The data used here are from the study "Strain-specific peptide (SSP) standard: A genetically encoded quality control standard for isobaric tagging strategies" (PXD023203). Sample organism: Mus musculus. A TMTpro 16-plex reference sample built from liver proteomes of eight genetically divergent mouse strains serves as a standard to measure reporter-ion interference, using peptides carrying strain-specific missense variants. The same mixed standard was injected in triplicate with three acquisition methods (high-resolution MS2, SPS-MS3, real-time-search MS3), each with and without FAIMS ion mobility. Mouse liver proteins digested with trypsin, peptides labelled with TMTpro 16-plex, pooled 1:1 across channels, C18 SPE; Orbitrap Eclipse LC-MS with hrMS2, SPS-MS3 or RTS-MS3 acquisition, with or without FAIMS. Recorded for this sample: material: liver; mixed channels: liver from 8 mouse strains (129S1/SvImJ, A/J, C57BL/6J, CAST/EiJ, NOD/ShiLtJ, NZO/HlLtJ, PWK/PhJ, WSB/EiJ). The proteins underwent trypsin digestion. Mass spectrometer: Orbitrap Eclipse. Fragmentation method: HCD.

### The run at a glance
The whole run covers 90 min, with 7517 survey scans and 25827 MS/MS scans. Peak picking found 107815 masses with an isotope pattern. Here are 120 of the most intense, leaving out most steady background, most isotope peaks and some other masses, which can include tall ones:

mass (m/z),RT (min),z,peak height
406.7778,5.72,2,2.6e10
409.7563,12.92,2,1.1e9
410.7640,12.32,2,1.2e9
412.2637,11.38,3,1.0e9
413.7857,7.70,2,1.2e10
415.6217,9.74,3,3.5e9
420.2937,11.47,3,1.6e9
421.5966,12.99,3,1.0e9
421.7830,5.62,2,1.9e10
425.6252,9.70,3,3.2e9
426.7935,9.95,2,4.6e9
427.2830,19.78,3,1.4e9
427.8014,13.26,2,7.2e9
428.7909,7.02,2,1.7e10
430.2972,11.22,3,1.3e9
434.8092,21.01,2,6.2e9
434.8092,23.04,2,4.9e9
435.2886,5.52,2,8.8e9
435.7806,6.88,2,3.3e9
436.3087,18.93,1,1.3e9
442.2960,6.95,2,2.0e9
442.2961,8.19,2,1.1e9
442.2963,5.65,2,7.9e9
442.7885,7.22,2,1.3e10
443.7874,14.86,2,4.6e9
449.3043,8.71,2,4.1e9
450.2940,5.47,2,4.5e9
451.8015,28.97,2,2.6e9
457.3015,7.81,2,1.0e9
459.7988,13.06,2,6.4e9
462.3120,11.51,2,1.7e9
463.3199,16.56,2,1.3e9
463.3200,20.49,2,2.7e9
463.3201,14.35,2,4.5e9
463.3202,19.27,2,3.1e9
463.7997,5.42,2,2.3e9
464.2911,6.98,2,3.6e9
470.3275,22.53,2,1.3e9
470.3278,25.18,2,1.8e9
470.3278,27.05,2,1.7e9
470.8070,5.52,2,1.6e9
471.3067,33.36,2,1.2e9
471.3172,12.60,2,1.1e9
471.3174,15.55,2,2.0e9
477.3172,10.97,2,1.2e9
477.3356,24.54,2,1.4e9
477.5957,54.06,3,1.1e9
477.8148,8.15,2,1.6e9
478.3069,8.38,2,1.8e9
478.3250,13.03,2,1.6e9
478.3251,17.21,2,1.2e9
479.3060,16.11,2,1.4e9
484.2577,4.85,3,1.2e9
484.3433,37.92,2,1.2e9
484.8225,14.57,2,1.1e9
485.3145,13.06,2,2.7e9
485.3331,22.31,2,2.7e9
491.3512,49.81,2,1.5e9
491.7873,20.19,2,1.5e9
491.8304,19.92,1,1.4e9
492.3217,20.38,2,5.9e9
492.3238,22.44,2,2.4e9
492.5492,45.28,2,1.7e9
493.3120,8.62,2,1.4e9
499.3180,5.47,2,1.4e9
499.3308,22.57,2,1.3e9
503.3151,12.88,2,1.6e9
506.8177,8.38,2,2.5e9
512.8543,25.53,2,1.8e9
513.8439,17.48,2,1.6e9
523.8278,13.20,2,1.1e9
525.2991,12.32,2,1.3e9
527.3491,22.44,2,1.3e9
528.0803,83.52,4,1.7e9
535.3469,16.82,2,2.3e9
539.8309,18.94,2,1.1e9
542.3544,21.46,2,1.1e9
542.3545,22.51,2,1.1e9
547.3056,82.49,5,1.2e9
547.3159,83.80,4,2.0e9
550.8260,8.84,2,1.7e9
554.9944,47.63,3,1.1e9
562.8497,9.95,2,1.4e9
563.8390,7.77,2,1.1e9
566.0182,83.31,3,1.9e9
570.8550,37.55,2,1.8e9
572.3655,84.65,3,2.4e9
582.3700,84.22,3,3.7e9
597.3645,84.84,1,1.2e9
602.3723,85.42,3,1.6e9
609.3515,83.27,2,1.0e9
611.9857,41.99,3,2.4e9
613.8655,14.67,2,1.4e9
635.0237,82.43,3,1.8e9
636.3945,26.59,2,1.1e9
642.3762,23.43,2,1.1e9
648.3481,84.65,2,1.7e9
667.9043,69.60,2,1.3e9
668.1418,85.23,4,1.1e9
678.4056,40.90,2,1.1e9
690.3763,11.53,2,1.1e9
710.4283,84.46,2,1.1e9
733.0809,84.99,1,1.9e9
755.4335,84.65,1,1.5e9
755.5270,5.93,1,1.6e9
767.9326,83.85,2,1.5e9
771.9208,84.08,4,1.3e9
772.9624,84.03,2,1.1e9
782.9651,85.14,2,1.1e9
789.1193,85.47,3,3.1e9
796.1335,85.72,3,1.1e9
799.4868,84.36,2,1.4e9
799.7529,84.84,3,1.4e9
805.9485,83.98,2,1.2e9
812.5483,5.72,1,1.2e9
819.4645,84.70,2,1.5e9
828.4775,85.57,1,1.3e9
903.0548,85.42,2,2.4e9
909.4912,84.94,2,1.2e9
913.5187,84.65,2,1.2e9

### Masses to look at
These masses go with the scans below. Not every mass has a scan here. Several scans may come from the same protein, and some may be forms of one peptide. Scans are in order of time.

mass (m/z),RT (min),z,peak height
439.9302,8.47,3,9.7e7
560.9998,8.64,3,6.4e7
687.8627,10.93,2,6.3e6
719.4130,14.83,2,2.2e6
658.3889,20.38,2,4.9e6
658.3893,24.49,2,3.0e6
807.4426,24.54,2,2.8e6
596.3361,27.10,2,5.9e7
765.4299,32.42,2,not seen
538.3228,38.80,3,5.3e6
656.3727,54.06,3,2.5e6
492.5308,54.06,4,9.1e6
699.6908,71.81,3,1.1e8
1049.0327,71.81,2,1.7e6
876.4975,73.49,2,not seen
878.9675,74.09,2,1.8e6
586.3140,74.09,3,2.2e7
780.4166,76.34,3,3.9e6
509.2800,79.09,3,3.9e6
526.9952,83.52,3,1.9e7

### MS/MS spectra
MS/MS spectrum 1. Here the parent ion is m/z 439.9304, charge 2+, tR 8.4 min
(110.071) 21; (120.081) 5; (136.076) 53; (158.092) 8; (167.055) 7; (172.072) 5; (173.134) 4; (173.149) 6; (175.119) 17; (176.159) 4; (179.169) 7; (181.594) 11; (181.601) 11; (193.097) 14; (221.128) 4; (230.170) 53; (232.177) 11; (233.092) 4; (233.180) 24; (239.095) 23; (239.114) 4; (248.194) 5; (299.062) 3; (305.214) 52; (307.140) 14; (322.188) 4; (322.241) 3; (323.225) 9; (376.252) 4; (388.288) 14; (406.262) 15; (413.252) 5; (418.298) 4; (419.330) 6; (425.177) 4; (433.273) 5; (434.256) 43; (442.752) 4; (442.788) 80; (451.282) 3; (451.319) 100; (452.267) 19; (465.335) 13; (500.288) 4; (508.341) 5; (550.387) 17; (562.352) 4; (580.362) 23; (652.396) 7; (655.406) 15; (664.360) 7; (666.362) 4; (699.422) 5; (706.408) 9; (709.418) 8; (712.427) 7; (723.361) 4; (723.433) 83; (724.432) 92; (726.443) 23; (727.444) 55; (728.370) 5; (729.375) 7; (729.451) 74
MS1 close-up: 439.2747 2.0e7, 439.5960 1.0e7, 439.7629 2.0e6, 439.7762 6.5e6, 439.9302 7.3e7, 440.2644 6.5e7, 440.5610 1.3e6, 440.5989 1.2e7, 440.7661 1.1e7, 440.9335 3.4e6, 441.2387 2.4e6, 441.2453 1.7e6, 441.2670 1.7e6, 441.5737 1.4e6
Peptide call: unidentified

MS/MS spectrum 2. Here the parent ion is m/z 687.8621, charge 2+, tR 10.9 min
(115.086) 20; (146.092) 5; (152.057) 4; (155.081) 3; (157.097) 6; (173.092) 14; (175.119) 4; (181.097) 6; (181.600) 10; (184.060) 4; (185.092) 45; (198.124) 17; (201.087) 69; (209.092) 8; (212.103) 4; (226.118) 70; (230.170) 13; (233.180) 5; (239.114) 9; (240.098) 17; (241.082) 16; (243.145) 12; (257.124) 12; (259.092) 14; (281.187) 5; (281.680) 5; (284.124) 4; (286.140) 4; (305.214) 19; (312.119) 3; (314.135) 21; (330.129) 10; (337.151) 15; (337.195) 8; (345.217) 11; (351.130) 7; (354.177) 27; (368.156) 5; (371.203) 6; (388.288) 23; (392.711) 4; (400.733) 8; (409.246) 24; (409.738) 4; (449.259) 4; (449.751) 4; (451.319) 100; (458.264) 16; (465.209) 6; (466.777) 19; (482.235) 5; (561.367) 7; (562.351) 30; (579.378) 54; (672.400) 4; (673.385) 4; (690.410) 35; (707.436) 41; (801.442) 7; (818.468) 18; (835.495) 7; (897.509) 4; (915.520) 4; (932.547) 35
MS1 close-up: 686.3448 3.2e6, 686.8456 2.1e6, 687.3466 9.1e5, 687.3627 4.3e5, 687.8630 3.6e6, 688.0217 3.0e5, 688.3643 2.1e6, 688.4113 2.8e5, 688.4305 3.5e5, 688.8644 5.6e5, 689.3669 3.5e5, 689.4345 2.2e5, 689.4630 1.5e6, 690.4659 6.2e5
Peptide call: (ac)-AAEEPQQQK(tmtpro) (high)
Assigned peaks:
| m/z | ion |
|---|---|
| 157.097 | a2 |
| 173.092 | AE-CO internal |
| 185.092 | b2 |
| 198.124 | PQ-CO internal |
| 201.087 | AE internal |
| 226.118 | PQ internal |
| 241.082 | EE-H2O internal |
| 257.124 | QQ internal |
| 259.092 | EE internal |
| 286.140 | a3 |
| 305.214 | intact tag |
| 312.119 | AEE-H2O internal |
| 314.135 | b3 |
| 330.129 | AEE internal |
| 354.177 | PQQ internal |
| 409.738 | y4-NH3^2 |
| 451.319 | y1 |
| 458.264 | y5-NH3^2 |
| 466.777 | y5^2 |
| 482.235 | PQQQ internal |
| 561.367 | y2-H2O |
| 562.351 | y2-NH3 |
| 579.378 | y2 |
| 690.410 | y3-NH3 |
| 707.436 | y3 |
| 818.468 | y4-NH3 |
| 835.495 | y4 |
| 915.520 | y5-NH3 |
| 932.547 | y5 |

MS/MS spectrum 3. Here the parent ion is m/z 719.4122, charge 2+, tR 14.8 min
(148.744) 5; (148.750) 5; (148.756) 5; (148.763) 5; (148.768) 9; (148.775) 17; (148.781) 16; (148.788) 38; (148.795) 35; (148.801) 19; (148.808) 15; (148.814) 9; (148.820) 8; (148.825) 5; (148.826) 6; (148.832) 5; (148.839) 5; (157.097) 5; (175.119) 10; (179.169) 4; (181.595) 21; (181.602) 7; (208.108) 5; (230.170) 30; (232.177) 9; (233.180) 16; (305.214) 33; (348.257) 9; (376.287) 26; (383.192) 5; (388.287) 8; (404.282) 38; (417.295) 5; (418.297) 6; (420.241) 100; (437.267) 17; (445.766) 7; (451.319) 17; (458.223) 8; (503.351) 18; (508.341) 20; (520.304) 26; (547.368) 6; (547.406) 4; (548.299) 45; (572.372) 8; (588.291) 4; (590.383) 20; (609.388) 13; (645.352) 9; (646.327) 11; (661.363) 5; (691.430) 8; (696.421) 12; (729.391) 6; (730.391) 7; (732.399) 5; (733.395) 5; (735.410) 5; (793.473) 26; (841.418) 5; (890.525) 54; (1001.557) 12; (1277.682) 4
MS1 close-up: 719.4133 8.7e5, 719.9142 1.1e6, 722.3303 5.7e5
Peptide call: (tmtpro)-DQPPSTGK(tmtpro) (high)
Assigned peaks:
| m/z | ion |
|---|---|
| 305.214 | intact tag |
| 383.192 | PPST internal |
| 420.241 | b1 |
| 445.766 | y6^2 |
| 451.319 | y1 |
| 508.341 | y2 |
| 520.304 | a2 |
| 548.299 | b2 |
| 609.388 | y3 |
| 645.352 | b3 |
| 696.421 | y4 |
| 793.473 | y5 |
| 890.525 | y6 |
| 1001.557 | y7-NH3 |

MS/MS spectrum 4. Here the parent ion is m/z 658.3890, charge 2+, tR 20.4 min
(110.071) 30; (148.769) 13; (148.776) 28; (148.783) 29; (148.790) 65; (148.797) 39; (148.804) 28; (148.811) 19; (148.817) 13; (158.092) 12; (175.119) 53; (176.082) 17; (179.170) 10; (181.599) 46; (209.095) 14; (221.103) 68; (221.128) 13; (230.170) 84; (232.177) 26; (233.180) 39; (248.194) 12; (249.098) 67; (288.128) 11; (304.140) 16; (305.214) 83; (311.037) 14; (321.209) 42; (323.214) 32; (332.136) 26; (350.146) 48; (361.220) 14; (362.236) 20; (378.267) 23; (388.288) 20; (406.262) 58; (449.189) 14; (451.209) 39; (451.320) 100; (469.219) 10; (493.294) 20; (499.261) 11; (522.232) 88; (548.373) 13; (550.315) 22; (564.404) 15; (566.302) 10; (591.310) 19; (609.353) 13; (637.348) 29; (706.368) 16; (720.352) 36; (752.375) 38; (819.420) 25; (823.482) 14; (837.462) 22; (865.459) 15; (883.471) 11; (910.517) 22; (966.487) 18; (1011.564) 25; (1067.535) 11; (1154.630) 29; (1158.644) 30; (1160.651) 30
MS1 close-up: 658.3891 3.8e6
Peptide call: (tmtpro)-TSGSS(fo)IK(tmtpro) (fairly high) / (tmtpro)-TSGS(fo)SIK(tmtpro) (very low)
Assigned peaks, taking the likeliest candidate:
| m/z | ion |
|---|---|
| 305.214 | intact tag |
| 378.267 | a1 |
| 406.262 | b1 |
| 451.320 | y1 |
| 493.294 | b2 |
| 550.315 | b3 |
| 564.404 | y2 |
| 609.353 | a4 |
| 637.348 | b4 |
| 752.375 | b5 |
| 823.482 | y5 |
| 837.462 | a6 |
| 865.459 | b6 |
| 910.517 | y6 |

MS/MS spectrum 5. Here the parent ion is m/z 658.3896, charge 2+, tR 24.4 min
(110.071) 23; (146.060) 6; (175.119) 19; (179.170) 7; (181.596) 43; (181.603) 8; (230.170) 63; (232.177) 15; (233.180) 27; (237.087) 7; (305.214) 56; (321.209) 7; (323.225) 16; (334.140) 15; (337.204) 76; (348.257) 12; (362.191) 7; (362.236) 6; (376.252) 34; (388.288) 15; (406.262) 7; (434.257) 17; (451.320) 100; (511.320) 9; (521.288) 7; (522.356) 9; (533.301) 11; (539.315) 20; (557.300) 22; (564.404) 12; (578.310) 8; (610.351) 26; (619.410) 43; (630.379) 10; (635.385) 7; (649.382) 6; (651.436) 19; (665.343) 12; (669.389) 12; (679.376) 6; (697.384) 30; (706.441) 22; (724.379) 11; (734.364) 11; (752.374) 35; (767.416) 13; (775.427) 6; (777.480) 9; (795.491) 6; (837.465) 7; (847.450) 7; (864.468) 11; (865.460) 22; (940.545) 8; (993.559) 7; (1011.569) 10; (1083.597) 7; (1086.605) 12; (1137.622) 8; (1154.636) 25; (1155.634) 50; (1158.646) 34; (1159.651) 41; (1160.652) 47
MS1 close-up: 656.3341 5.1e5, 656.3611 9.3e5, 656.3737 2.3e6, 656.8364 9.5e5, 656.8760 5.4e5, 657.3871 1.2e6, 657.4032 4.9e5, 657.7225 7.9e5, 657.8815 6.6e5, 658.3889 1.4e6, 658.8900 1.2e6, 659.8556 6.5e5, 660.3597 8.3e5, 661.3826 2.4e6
Same precursor as scan 4, but 4 min later. A modification may sit on another residue here, which would move the fragments between the two sites. Shared peaks include scan 4's b5, b6, y1 and y2.
Peptide call: (tmtpro)-T(fo)SGSSIK(tmtpro) (low) / (tmtpro)-TS(fo)GSSIK(tmtpro) (very low)
Assigned peaks, taking the likeliest candidate:
| m/z | ion |
|---|---|
| 305.214 | intact tag |
| 406.262 | a1 |
| 434.257 | b1 |
| 451.320 | y1 |
| 521.288 | b2 |
| 564.404 | y2 |
| 578.310 | b3 |
| 649.382 | p-H2O^2 |
| 651.436 | y3 |
| 665.343 | b4 |
| 724.379 | a5 |
| 734.364 | b5-H2O |
| 752.374 | b5 |
| 777.480 | y5-H2O |
| 795.491 | y5 |
| 837.465 | a6 |
| 847.450 | b6-H2O |
| 865.460 | b6 |

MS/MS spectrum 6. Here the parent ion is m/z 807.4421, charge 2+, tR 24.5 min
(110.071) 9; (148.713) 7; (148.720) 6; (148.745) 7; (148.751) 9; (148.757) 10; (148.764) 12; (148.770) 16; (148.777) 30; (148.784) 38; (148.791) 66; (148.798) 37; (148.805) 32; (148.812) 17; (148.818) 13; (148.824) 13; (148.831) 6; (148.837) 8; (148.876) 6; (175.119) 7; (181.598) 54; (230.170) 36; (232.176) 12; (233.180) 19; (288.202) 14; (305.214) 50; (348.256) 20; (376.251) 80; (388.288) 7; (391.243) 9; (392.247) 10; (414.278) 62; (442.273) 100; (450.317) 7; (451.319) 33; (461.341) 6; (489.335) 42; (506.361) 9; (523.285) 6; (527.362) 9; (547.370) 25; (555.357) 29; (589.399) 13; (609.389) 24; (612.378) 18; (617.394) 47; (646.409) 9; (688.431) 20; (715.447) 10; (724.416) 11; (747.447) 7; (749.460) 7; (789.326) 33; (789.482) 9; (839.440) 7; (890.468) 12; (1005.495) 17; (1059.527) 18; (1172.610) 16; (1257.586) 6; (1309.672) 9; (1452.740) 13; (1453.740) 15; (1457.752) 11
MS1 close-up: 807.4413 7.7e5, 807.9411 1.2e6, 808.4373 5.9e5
Peptide call: (tmtpro)-HIGYDDSAK(tmtpro) (high)
Assigned peaks:
| m/z | ion |
|---|---|
| 110.071 | imm H |
| 305.214 | intact tag |
| 414.278 | a1 |
| 442.273 | b1 |
| 451.319 | y1 |
| 527.362 | a2 |
| 555.357 | b2 |
| 609.389 | y3 |
| 612.378 | b3 |
| 724.416 | y4 |
| 839.440 | y5 |
| 890.468 | b5 |
| 1005.495 | b6 |
| 1059.527 | y7 |
| 1172.610 | y8 |

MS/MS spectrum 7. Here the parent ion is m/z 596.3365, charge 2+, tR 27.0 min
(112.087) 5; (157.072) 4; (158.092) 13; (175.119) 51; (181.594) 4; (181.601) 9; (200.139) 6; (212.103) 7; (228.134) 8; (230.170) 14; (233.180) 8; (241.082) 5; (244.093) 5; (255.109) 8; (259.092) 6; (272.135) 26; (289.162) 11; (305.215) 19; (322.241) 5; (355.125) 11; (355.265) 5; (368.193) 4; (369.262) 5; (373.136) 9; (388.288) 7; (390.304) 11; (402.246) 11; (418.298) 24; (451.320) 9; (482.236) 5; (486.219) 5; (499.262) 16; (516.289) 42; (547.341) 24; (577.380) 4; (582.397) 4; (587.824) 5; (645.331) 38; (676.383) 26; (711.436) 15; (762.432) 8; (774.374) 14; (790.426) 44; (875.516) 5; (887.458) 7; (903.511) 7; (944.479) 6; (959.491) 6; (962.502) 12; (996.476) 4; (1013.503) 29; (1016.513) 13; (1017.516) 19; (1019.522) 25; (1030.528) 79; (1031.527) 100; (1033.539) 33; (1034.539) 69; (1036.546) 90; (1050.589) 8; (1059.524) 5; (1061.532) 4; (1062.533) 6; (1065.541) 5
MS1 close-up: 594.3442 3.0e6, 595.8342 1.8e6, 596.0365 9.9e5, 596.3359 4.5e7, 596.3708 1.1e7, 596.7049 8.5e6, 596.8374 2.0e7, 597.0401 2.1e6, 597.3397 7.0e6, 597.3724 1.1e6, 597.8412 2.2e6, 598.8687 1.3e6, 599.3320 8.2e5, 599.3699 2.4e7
Peptide call: (tmtpro)-LEENLNR (high)
Assigned peaks:
| m/z | ion |
|---|---|
| 112.087 | imm R-NH3 |
| 158.092 | y1-NH3 |
| 175.119 | y1 |
| 272.135 | y2-NH3 |
| 289.162 | y2 |
| 305.215 | intact tag |
| 355.125 | EEN-H2O internal |
| 373.136 | EEN internal |
| 390.304 | a1 |
| 402.246 | y3 |
| 418.298 | b1 |
| 486.219 | EENL internal |
| 499.262 | y4-NH3 |
| 516.289 | y4 |
| 547.341 | b2 |
| 587.824 | p-NH3^2 |
| 645.331 | y5 |
| 676.383 | b3 |
| 762.432 | a4 |
| 774.374 | y6 |
| 790.426 | b4 |
| 875.516 | a5 |
| 903.511 | b5 |

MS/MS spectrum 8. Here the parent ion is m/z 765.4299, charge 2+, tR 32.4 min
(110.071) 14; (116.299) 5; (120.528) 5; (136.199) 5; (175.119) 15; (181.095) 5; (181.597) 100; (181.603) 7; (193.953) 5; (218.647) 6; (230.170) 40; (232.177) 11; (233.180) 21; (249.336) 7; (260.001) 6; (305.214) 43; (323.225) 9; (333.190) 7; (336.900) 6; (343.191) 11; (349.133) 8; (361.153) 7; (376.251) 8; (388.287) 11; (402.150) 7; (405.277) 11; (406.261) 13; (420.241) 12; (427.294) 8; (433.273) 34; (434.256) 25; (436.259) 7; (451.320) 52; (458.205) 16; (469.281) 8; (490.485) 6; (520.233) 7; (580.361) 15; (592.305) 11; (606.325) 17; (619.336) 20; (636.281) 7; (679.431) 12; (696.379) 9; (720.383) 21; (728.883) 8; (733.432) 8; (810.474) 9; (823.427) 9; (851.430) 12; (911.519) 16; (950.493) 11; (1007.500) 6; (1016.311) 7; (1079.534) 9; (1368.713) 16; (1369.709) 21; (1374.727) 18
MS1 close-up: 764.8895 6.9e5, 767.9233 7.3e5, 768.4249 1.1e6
Peptide call: (tmtpro)-QGETMVEK(tmtpro) (high)
Assigned peaks:
| m/z | ion |
|---|---|
| 305.214 | intact tag |
| 405.277 | a1 |
| 433.273 | b1 |
| 451.320 | y1 |
| 580.361 | y2 |
| 619.336 | b3 |
| 679.431 | y3 |
| 720.383 | b4 |
| 810.474 | y4 |
| 823.427 | a5 |
| 851.430 | b5 |
| 911.519 | y5 |
| 950.493 | b6 |
| 1079.534 | b7 |

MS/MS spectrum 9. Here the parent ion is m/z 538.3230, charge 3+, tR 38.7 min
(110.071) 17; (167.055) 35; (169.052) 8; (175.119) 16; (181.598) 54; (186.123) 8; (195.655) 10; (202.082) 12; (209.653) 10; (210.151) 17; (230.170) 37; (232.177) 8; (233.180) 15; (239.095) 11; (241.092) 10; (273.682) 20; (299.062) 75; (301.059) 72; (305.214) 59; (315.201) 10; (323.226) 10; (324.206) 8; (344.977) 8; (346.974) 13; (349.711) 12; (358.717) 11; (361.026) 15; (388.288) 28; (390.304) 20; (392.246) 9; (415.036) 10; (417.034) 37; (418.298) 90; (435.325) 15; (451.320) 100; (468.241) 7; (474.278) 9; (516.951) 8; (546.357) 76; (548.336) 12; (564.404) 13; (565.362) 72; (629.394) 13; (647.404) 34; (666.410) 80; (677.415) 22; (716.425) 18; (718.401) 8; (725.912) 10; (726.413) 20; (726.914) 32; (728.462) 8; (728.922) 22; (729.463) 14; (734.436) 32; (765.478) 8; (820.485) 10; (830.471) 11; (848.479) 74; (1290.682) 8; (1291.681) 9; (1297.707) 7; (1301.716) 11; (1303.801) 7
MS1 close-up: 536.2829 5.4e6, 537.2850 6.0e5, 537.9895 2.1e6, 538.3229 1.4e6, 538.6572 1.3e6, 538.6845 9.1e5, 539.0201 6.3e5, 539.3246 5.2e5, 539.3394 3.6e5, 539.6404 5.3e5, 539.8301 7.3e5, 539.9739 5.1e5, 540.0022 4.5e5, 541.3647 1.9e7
Peptide call: (tmtpro)-IQTSNVTNK(tmtpro) (high)
Assigned peaks:
| m/z | ion |
|---|---|
| 202.082 | SN internal |
| 305.214 | intact tag |
| 390.304 | a1 |
| 418.298 | b1 |
| 451.320 | y1 |
| 546.357 | b2 |
| 548.336 | y2-NH3 |
| 565.362 | y2 |
| 629.394 | b3-H2O |
| 647.404 | b3 |
| 666.410 | y3 |
| 716.425 | b4-H2O |
| 734.436 | b4 |
| 765.478 | y4 |
| 820.485 | a5 |
| 830.471 | b5-H2O |
| 848.479 | b5 |

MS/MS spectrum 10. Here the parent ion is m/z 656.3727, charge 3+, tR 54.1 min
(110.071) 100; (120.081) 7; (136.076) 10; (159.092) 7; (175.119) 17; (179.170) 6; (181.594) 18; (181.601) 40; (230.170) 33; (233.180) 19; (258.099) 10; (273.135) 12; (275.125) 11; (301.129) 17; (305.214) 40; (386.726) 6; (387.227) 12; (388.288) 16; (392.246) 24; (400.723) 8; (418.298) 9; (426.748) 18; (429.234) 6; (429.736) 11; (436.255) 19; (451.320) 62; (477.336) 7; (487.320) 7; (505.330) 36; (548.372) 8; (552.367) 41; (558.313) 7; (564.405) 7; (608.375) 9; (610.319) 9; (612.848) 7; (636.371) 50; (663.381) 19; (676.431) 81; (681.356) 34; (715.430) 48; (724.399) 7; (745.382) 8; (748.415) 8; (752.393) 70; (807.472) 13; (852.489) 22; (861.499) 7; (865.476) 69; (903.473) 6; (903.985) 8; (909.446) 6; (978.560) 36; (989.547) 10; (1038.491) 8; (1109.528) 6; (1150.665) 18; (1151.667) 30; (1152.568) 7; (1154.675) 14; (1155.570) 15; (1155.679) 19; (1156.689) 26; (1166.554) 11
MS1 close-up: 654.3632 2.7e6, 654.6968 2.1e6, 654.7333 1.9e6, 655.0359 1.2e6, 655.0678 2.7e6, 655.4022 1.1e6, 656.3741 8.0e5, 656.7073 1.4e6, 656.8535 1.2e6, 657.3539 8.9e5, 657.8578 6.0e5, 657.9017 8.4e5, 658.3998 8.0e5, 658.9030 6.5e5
Peptide call: (tmtpro)-MSSAALIHHYTK(tmtpro) (high)
Assigned peaks:
| m/z | ion |
|---|---|
| 110.071 | imm H |
| 136.076 | imm Y |
| 273.135 | HY-CO internal |
| 275.125 | HH internal |
| 301.129 | HY internal |
| 305.214 | intact tag |
| 426.748 | y4^2 |
| 436.255 | b1 |
| 451.320 | y1 |
| 552.367 | y2 |
| 558.313 | b8^2 |
| 610.319 | b3 |
| 681.356 | b4 |
| 715.430 | y3 |
| 724.399 | a5 |
| 752.393 | b5 |
| 852.489 | y4 |
| 865.476 | b6 |
| 978.560 | b7 |
| 989.547 | y5 |

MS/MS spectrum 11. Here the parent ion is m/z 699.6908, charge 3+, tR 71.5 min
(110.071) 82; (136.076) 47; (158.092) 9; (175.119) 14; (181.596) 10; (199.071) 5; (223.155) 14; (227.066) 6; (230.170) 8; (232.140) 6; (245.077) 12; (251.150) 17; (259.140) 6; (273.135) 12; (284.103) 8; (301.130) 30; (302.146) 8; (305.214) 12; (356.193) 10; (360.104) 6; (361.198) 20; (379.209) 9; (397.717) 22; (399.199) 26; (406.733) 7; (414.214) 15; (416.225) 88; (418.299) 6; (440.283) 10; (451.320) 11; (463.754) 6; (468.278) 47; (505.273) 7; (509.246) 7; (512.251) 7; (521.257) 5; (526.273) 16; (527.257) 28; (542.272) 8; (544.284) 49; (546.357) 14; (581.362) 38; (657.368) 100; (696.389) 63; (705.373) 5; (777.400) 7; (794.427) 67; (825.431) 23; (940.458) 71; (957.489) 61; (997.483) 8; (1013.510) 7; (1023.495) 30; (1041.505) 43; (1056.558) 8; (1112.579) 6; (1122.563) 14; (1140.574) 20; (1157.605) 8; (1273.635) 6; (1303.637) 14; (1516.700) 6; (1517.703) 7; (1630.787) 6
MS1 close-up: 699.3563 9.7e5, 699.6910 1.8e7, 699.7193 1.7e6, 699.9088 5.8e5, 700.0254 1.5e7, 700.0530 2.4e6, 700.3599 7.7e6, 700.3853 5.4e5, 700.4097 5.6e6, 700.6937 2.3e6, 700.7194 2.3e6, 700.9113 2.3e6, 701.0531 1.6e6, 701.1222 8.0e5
Peptide call: (tmtpro)-YLDEDTVYHLQPSGR (high)
Assigned peaks:
| m/z | ion |
|---|---|
| 110.071 | imm H |
| 136.076 | imm Y |
| 158.092 | y1-NH3 |
| 175.119 | y1 |
| 223.155 | HL-CO internal |
| 227.066 | DE-H2O internal |
| 232.140 | y2 |
| 245.077 | DE internal |
| 251.150 | HL internal |
| 273.135 | YH-CO internal |
| 301.130 | YH internal |
| 302.146 | y3-NH3 |
| 305.214 | intact tag |
| 360.104 | DED internal |
| 379.209 | HLQ internal |
| 397.717 | y7^2 |
| 399.199 | y4-NH3 |
| 414.214 | YHL internal |
| 416.225 | y4 |
| 440.283 | a1 |
| 468.278 | b1 |
| 526.273 | y5-H2O |
| 527.257 | y5-NH3 |
| 542.272 | YHLQ internal |
| 544.284 | y5 |
| 581.362 | b2 |
| 657.368 | y6 |
| 696.389 | b3 |
| 777.400 | b10^2 |
| 794.427 | y7 |
| 825.431 | b4 |
| 940.458 | b5 |
| 957.489 | y8 |
| 1013.510 | a6 |
| 1023.495 | b6-H2O |
| 1041.505 | b6 |
| 1056.558 | y9 |
| 1112.579 | a7 |
| 1122.563 | b7-H2O |
| 1140.574 | b7 |
| 1157.605 | y10 |
| 1303.637 | b8 |
| 1516.700 | y13 |
| 1517.703 | y13+i |

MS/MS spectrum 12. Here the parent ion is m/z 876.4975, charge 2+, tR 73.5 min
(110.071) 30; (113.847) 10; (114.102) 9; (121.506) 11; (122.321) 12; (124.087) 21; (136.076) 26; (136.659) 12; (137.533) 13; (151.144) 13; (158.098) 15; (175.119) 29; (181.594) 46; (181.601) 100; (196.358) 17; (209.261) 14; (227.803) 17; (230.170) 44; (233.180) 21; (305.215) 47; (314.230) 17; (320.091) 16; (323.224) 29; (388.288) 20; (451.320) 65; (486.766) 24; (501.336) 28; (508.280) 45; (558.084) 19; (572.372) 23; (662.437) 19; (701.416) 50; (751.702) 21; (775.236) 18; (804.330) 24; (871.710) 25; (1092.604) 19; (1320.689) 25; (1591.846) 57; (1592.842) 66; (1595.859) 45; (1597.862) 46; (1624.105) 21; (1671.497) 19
Peptide call: no confident match

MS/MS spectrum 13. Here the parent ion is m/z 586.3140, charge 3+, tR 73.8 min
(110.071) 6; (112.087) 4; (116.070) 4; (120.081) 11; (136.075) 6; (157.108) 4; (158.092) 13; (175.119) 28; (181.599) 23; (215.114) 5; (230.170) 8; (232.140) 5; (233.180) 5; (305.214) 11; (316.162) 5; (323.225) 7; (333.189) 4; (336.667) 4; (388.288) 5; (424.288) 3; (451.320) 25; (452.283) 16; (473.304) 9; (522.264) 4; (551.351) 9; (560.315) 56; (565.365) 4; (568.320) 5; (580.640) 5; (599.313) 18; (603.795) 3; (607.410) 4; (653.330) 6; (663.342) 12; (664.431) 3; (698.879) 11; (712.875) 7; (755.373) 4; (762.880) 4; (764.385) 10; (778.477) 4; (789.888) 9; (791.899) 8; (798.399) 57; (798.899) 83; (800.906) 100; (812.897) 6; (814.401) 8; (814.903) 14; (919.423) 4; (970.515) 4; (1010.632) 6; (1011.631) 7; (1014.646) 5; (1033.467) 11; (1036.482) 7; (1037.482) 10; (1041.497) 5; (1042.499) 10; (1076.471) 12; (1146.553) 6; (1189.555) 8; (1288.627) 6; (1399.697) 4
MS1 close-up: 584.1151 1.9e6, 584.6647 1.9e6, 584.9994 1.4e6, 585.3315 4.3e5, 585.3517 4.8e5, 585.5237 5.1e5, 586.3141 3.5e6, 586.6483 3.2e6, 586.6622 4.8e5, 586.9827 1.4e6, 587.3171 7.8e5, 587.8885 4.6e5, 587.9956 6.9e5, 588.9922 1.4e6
Peptide call: (tmtpro)-FVIGGPQGDAGVTGR plus a sodium ion in place of a proton (+21.982 Da), site not determined (fairly high)
Assigned peaks:
| m/z | ion |
|---|---|
| 112.087 | imm R-NH3 |
| 120.081 | imm F |
| 157.108 | y1-H2O |
| 158.092 | y1-NH3 |
| 175.119 | y1 |
| 215.114 | y2-NH3 |
| 232.140 | y2 |
| 305.214 | intact tag |
| 316.162 | y3-NH3 |
| 333.189 | y3 |
| 424.288 | a1 |
| 452.283 | b1 |
| 551.351 | b2 |
| 560.315 | y6 |
| 580.640 | p-NH3^3 |
| 603.795 | y13^2 |
| 653.330 | y14^2 |
| 664.431 | b3 |
| 778.477 | b5 |
| 1036.482 | y11 |
| 1076.471 | y12-NH3 |
| 1189.555 | y13-NH3 |
| 1288.627 | y14-NH3 |

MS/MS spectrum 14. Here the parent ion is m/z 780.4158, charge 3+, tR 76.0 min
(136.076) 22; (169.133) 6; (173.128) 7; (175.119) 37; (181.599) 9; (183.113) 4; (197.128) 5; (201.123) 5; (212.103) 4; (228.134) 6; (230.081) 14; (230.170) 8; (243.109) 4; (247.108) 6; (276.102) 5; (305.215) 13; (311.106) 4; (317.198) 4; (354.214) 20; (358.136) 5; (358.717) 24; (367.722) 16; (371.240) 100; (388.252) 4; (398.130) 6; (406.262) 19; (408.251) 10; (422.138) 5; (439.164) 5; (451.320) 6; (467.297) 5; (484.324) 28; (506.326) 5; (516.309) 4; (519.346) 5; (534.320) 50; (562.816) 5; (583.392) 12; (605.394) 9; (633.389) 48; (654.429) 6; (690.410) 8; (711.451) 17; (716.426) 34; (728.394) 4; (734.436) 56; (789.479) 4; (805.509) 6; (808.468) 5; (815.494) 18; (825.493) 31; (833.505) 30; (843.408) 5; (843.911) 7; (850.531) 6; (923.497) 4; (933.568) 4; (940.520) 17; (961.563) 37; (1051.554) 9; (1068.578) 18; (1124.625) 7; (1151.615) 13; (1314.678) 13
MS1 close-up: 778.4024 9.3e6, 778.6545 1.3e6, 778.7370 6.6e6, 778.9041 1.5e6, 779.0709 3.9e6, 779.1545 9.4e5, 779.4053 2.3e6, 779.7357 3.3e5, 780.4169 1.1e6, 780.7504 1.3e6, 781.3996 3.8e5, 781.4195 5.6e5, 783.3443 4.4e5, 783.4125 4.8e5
Peptide call: (tmtpro)-TQVTVQYM(ox)QDNGAVIPVR (high)
Assigned peaks:
| m/z | ion |
|---|---|
| 136.076 | imm Y |
| 169.133 | PV-CO internal |
| 173.128 | VT-CO internal |
| 175.119 | y1 |
| 183.113 | VT-H2O internal |
| 197.128 | PV internal |
| 201.123 | VT internal |
| 228.134 | QV internal |
| 243.109 | NGA internal |
| 276.102 | M(ox)Q internal |
| 305.215 | intact tag |
| 311.106 | YM(ox) internal |
| 354.214 | y3-NH3 |
| 358.136 | QDN internal |
| 371.240 | y3 |
| 406.262 | b1 |
| 439.164 | QYM(ox) internal |
| 467.297 | y4-NH3 |
| 484.324 | y4 |
| 506.326 | a2 |
| 516.309 | b2-H2O |
| 534.320 | b2 |
| 583.392 | y5 |
| 605.394 | a3 |
| 633.389 | b3 |
| 654.429 | y6 |
| 711.451 | y7 |
| 716.426 | b4-H2O |
| 734.436 | b4 |
| 805.509 | a5 |
| 808.468 | y8-NH3 |
| 815.494 | b5-H2O |
| 825.493 | y8 |
| 833.505 | b5 |
| 923.497 | y9-NH3 |
| 933.568 | a6 |
| 940.520 | y9 |
| 961.563 | b6 |
| 1051.554 | y10-NH3 |
| 1068.578 | y10 |
| 1124.625 | b7 |
| 1151.615 | y11-CH4SO |
| 1314.678 | y12-CH4SO |

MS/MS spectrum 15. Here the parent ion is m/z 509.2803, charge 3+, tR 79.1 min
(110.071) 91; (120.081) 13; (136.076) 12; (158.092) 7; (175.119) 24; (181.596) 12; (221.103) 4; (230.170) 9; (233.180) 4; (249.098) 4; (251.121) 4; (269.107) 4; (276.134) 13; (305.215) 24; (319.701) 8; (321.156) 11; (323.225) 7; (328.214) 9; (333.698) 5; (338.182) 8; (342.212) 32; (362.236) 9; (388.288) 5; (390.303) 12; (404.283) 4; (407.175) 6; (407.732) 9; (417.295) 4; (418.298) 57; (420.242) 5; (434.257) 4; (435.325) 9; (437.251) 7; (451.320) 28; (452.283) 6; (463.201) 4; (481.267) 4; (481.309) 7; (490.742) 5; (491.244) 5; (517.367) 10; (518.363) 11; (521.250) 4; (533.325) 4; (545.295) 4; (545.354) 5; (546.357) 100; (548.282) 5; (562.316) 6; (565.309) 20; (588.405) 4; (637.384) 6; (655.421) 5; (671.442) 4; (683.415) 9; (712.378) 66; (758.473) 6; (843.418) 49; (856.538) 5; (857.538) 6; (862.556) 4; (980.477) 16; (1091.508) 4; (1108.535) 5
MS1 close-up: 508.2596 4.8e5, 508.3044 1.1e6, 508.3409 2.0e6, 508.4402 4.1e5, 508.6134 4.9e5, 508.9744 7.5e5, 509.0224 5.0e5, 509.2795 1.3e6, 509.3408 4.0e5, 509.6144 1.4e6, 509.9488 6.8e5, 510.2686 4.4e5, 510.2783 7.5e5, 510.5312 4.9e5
Peptide call: (tmtpro)-LQHMFQVYR (high)
Assigned peaks:
| m/z | ion |
|---|---|
| 110.071 | imm H |
| 120.081 | imm F |
| 136.076 | imm Y |
| 158.092 | y1-NH3 |
| 175.119 | y1 |
| 269.107 | HM internal |
| 276.134 | FQ internal |
| 305.215 | intact tag |
| 321.156 | y2-NH3 |
| 333.698 | b3-NH3^2 |
| 338.182 | y2 |
| 342.212 | b3^2 |
| 390.303 | a1 |
| 407.175 | MFQ internal |
| 407.732 | b4^2 |
| 418.298 | b1 |
| 437.251 | y3 |
| 481.267 | b5^2 |
| 490.742 | y7^2 |
| 491.244 | y7^2+i |
| 518.363 | a2 |
| 545.295 | b6^2 |
| 546.357 | b2 |
| 548.282 | y4-NH3 |
| 565.309 | y4 |
| 655.421 | a3 |
| 683.415 | b3 |
| 712.378 | y5 |
| 843.418 | y6 |
| 980.477 | y7 |
| 1091.508 | y8-NH3 |
| 1108.535 | y8 |

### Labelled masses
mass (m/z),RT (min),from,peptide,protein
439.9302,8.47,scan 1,unlabelled,-
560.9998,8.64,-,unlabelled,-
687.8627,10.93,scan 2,(ac)-AAEEPQQQK(tmtpro),Otub1
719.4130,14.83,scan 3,(tmtpro)-DQPPSTGK(tmtpro),Mybbp1a
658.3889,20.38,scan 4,(tmtpro)-TSGSS(fo)IK(tmtpro) (site uncertain),Atp5f1e
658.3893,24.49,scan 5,(tmtpro)-T(fo)SGSSIK(tmtpro) (site uncertain),Atp5f1e
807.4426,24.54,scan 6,(tmtpro)-HIGYDDSAK(tmtpro),Mat1a
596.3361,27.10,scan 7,(tmtpro)-LEENLNR,Hoga1 (or a close relative)
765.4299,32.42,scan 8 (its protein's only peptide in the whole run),(tmtpro)-QGETMVEK(tmtpro),Afg3l1 (rests on one peptide)
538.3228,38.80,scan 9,(tmtpro)-IQTSNVTNK(tmtpro),Raly
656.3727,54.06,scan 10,(tmtpro)-MSSAALIHHYTK(tmtpro),Hoga1
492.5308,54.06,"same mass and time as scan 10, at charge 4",(tmtpro)-MSSAALIHHYTK(tmtpro),Hoga1
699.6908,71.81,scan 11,(tmtpro)-YLDEDTVYHLQPSGR,Mat1a
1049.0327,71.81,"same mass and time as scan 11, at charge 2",(tmtpro)-YLDEDTVYHLQPSGR,Mat1a
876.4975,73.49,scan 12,unlabelled,-
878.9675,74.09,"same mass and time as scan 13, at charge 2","(tmtpro)-FVIGGPQGDAGVTGR and a sodium ion in place of a proton (+21.982 Da), position not fixed by the fragments",Mat1a
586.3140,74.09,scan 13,(tmtpro)-FVIGGPQGDAGVTGR with a sodium ion in place of a proton (+21.982 Da) (unlocalised),Mat1a
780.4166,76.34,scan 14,(tmtpro)-TQVTVQYM(ox)QDNGAVIPVR,Mat1a
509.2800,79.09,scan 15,(tmtpro)-LQHMFQVYR,Cd1d1 (or a close relative)
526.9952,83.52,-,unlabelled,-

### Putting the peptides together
- Scans 6, 11, 13 and 14: 4 peptides of S-adenosylmethionine synthase isoform type-1 (Mat1a, Q91X83). These scans cover residues 90-98, 183-200 and 236-265 of its 396 residues.
- Scans 7 and 10: 2 peptides of 4-hydroxy-2-oxoglutarate aldolase, mitochondrial (Hoga1, Q9DCU9). These scans cover residues 51-57 and 139-150 of its 321 residues. 1 of the peptides could also come from a close relative.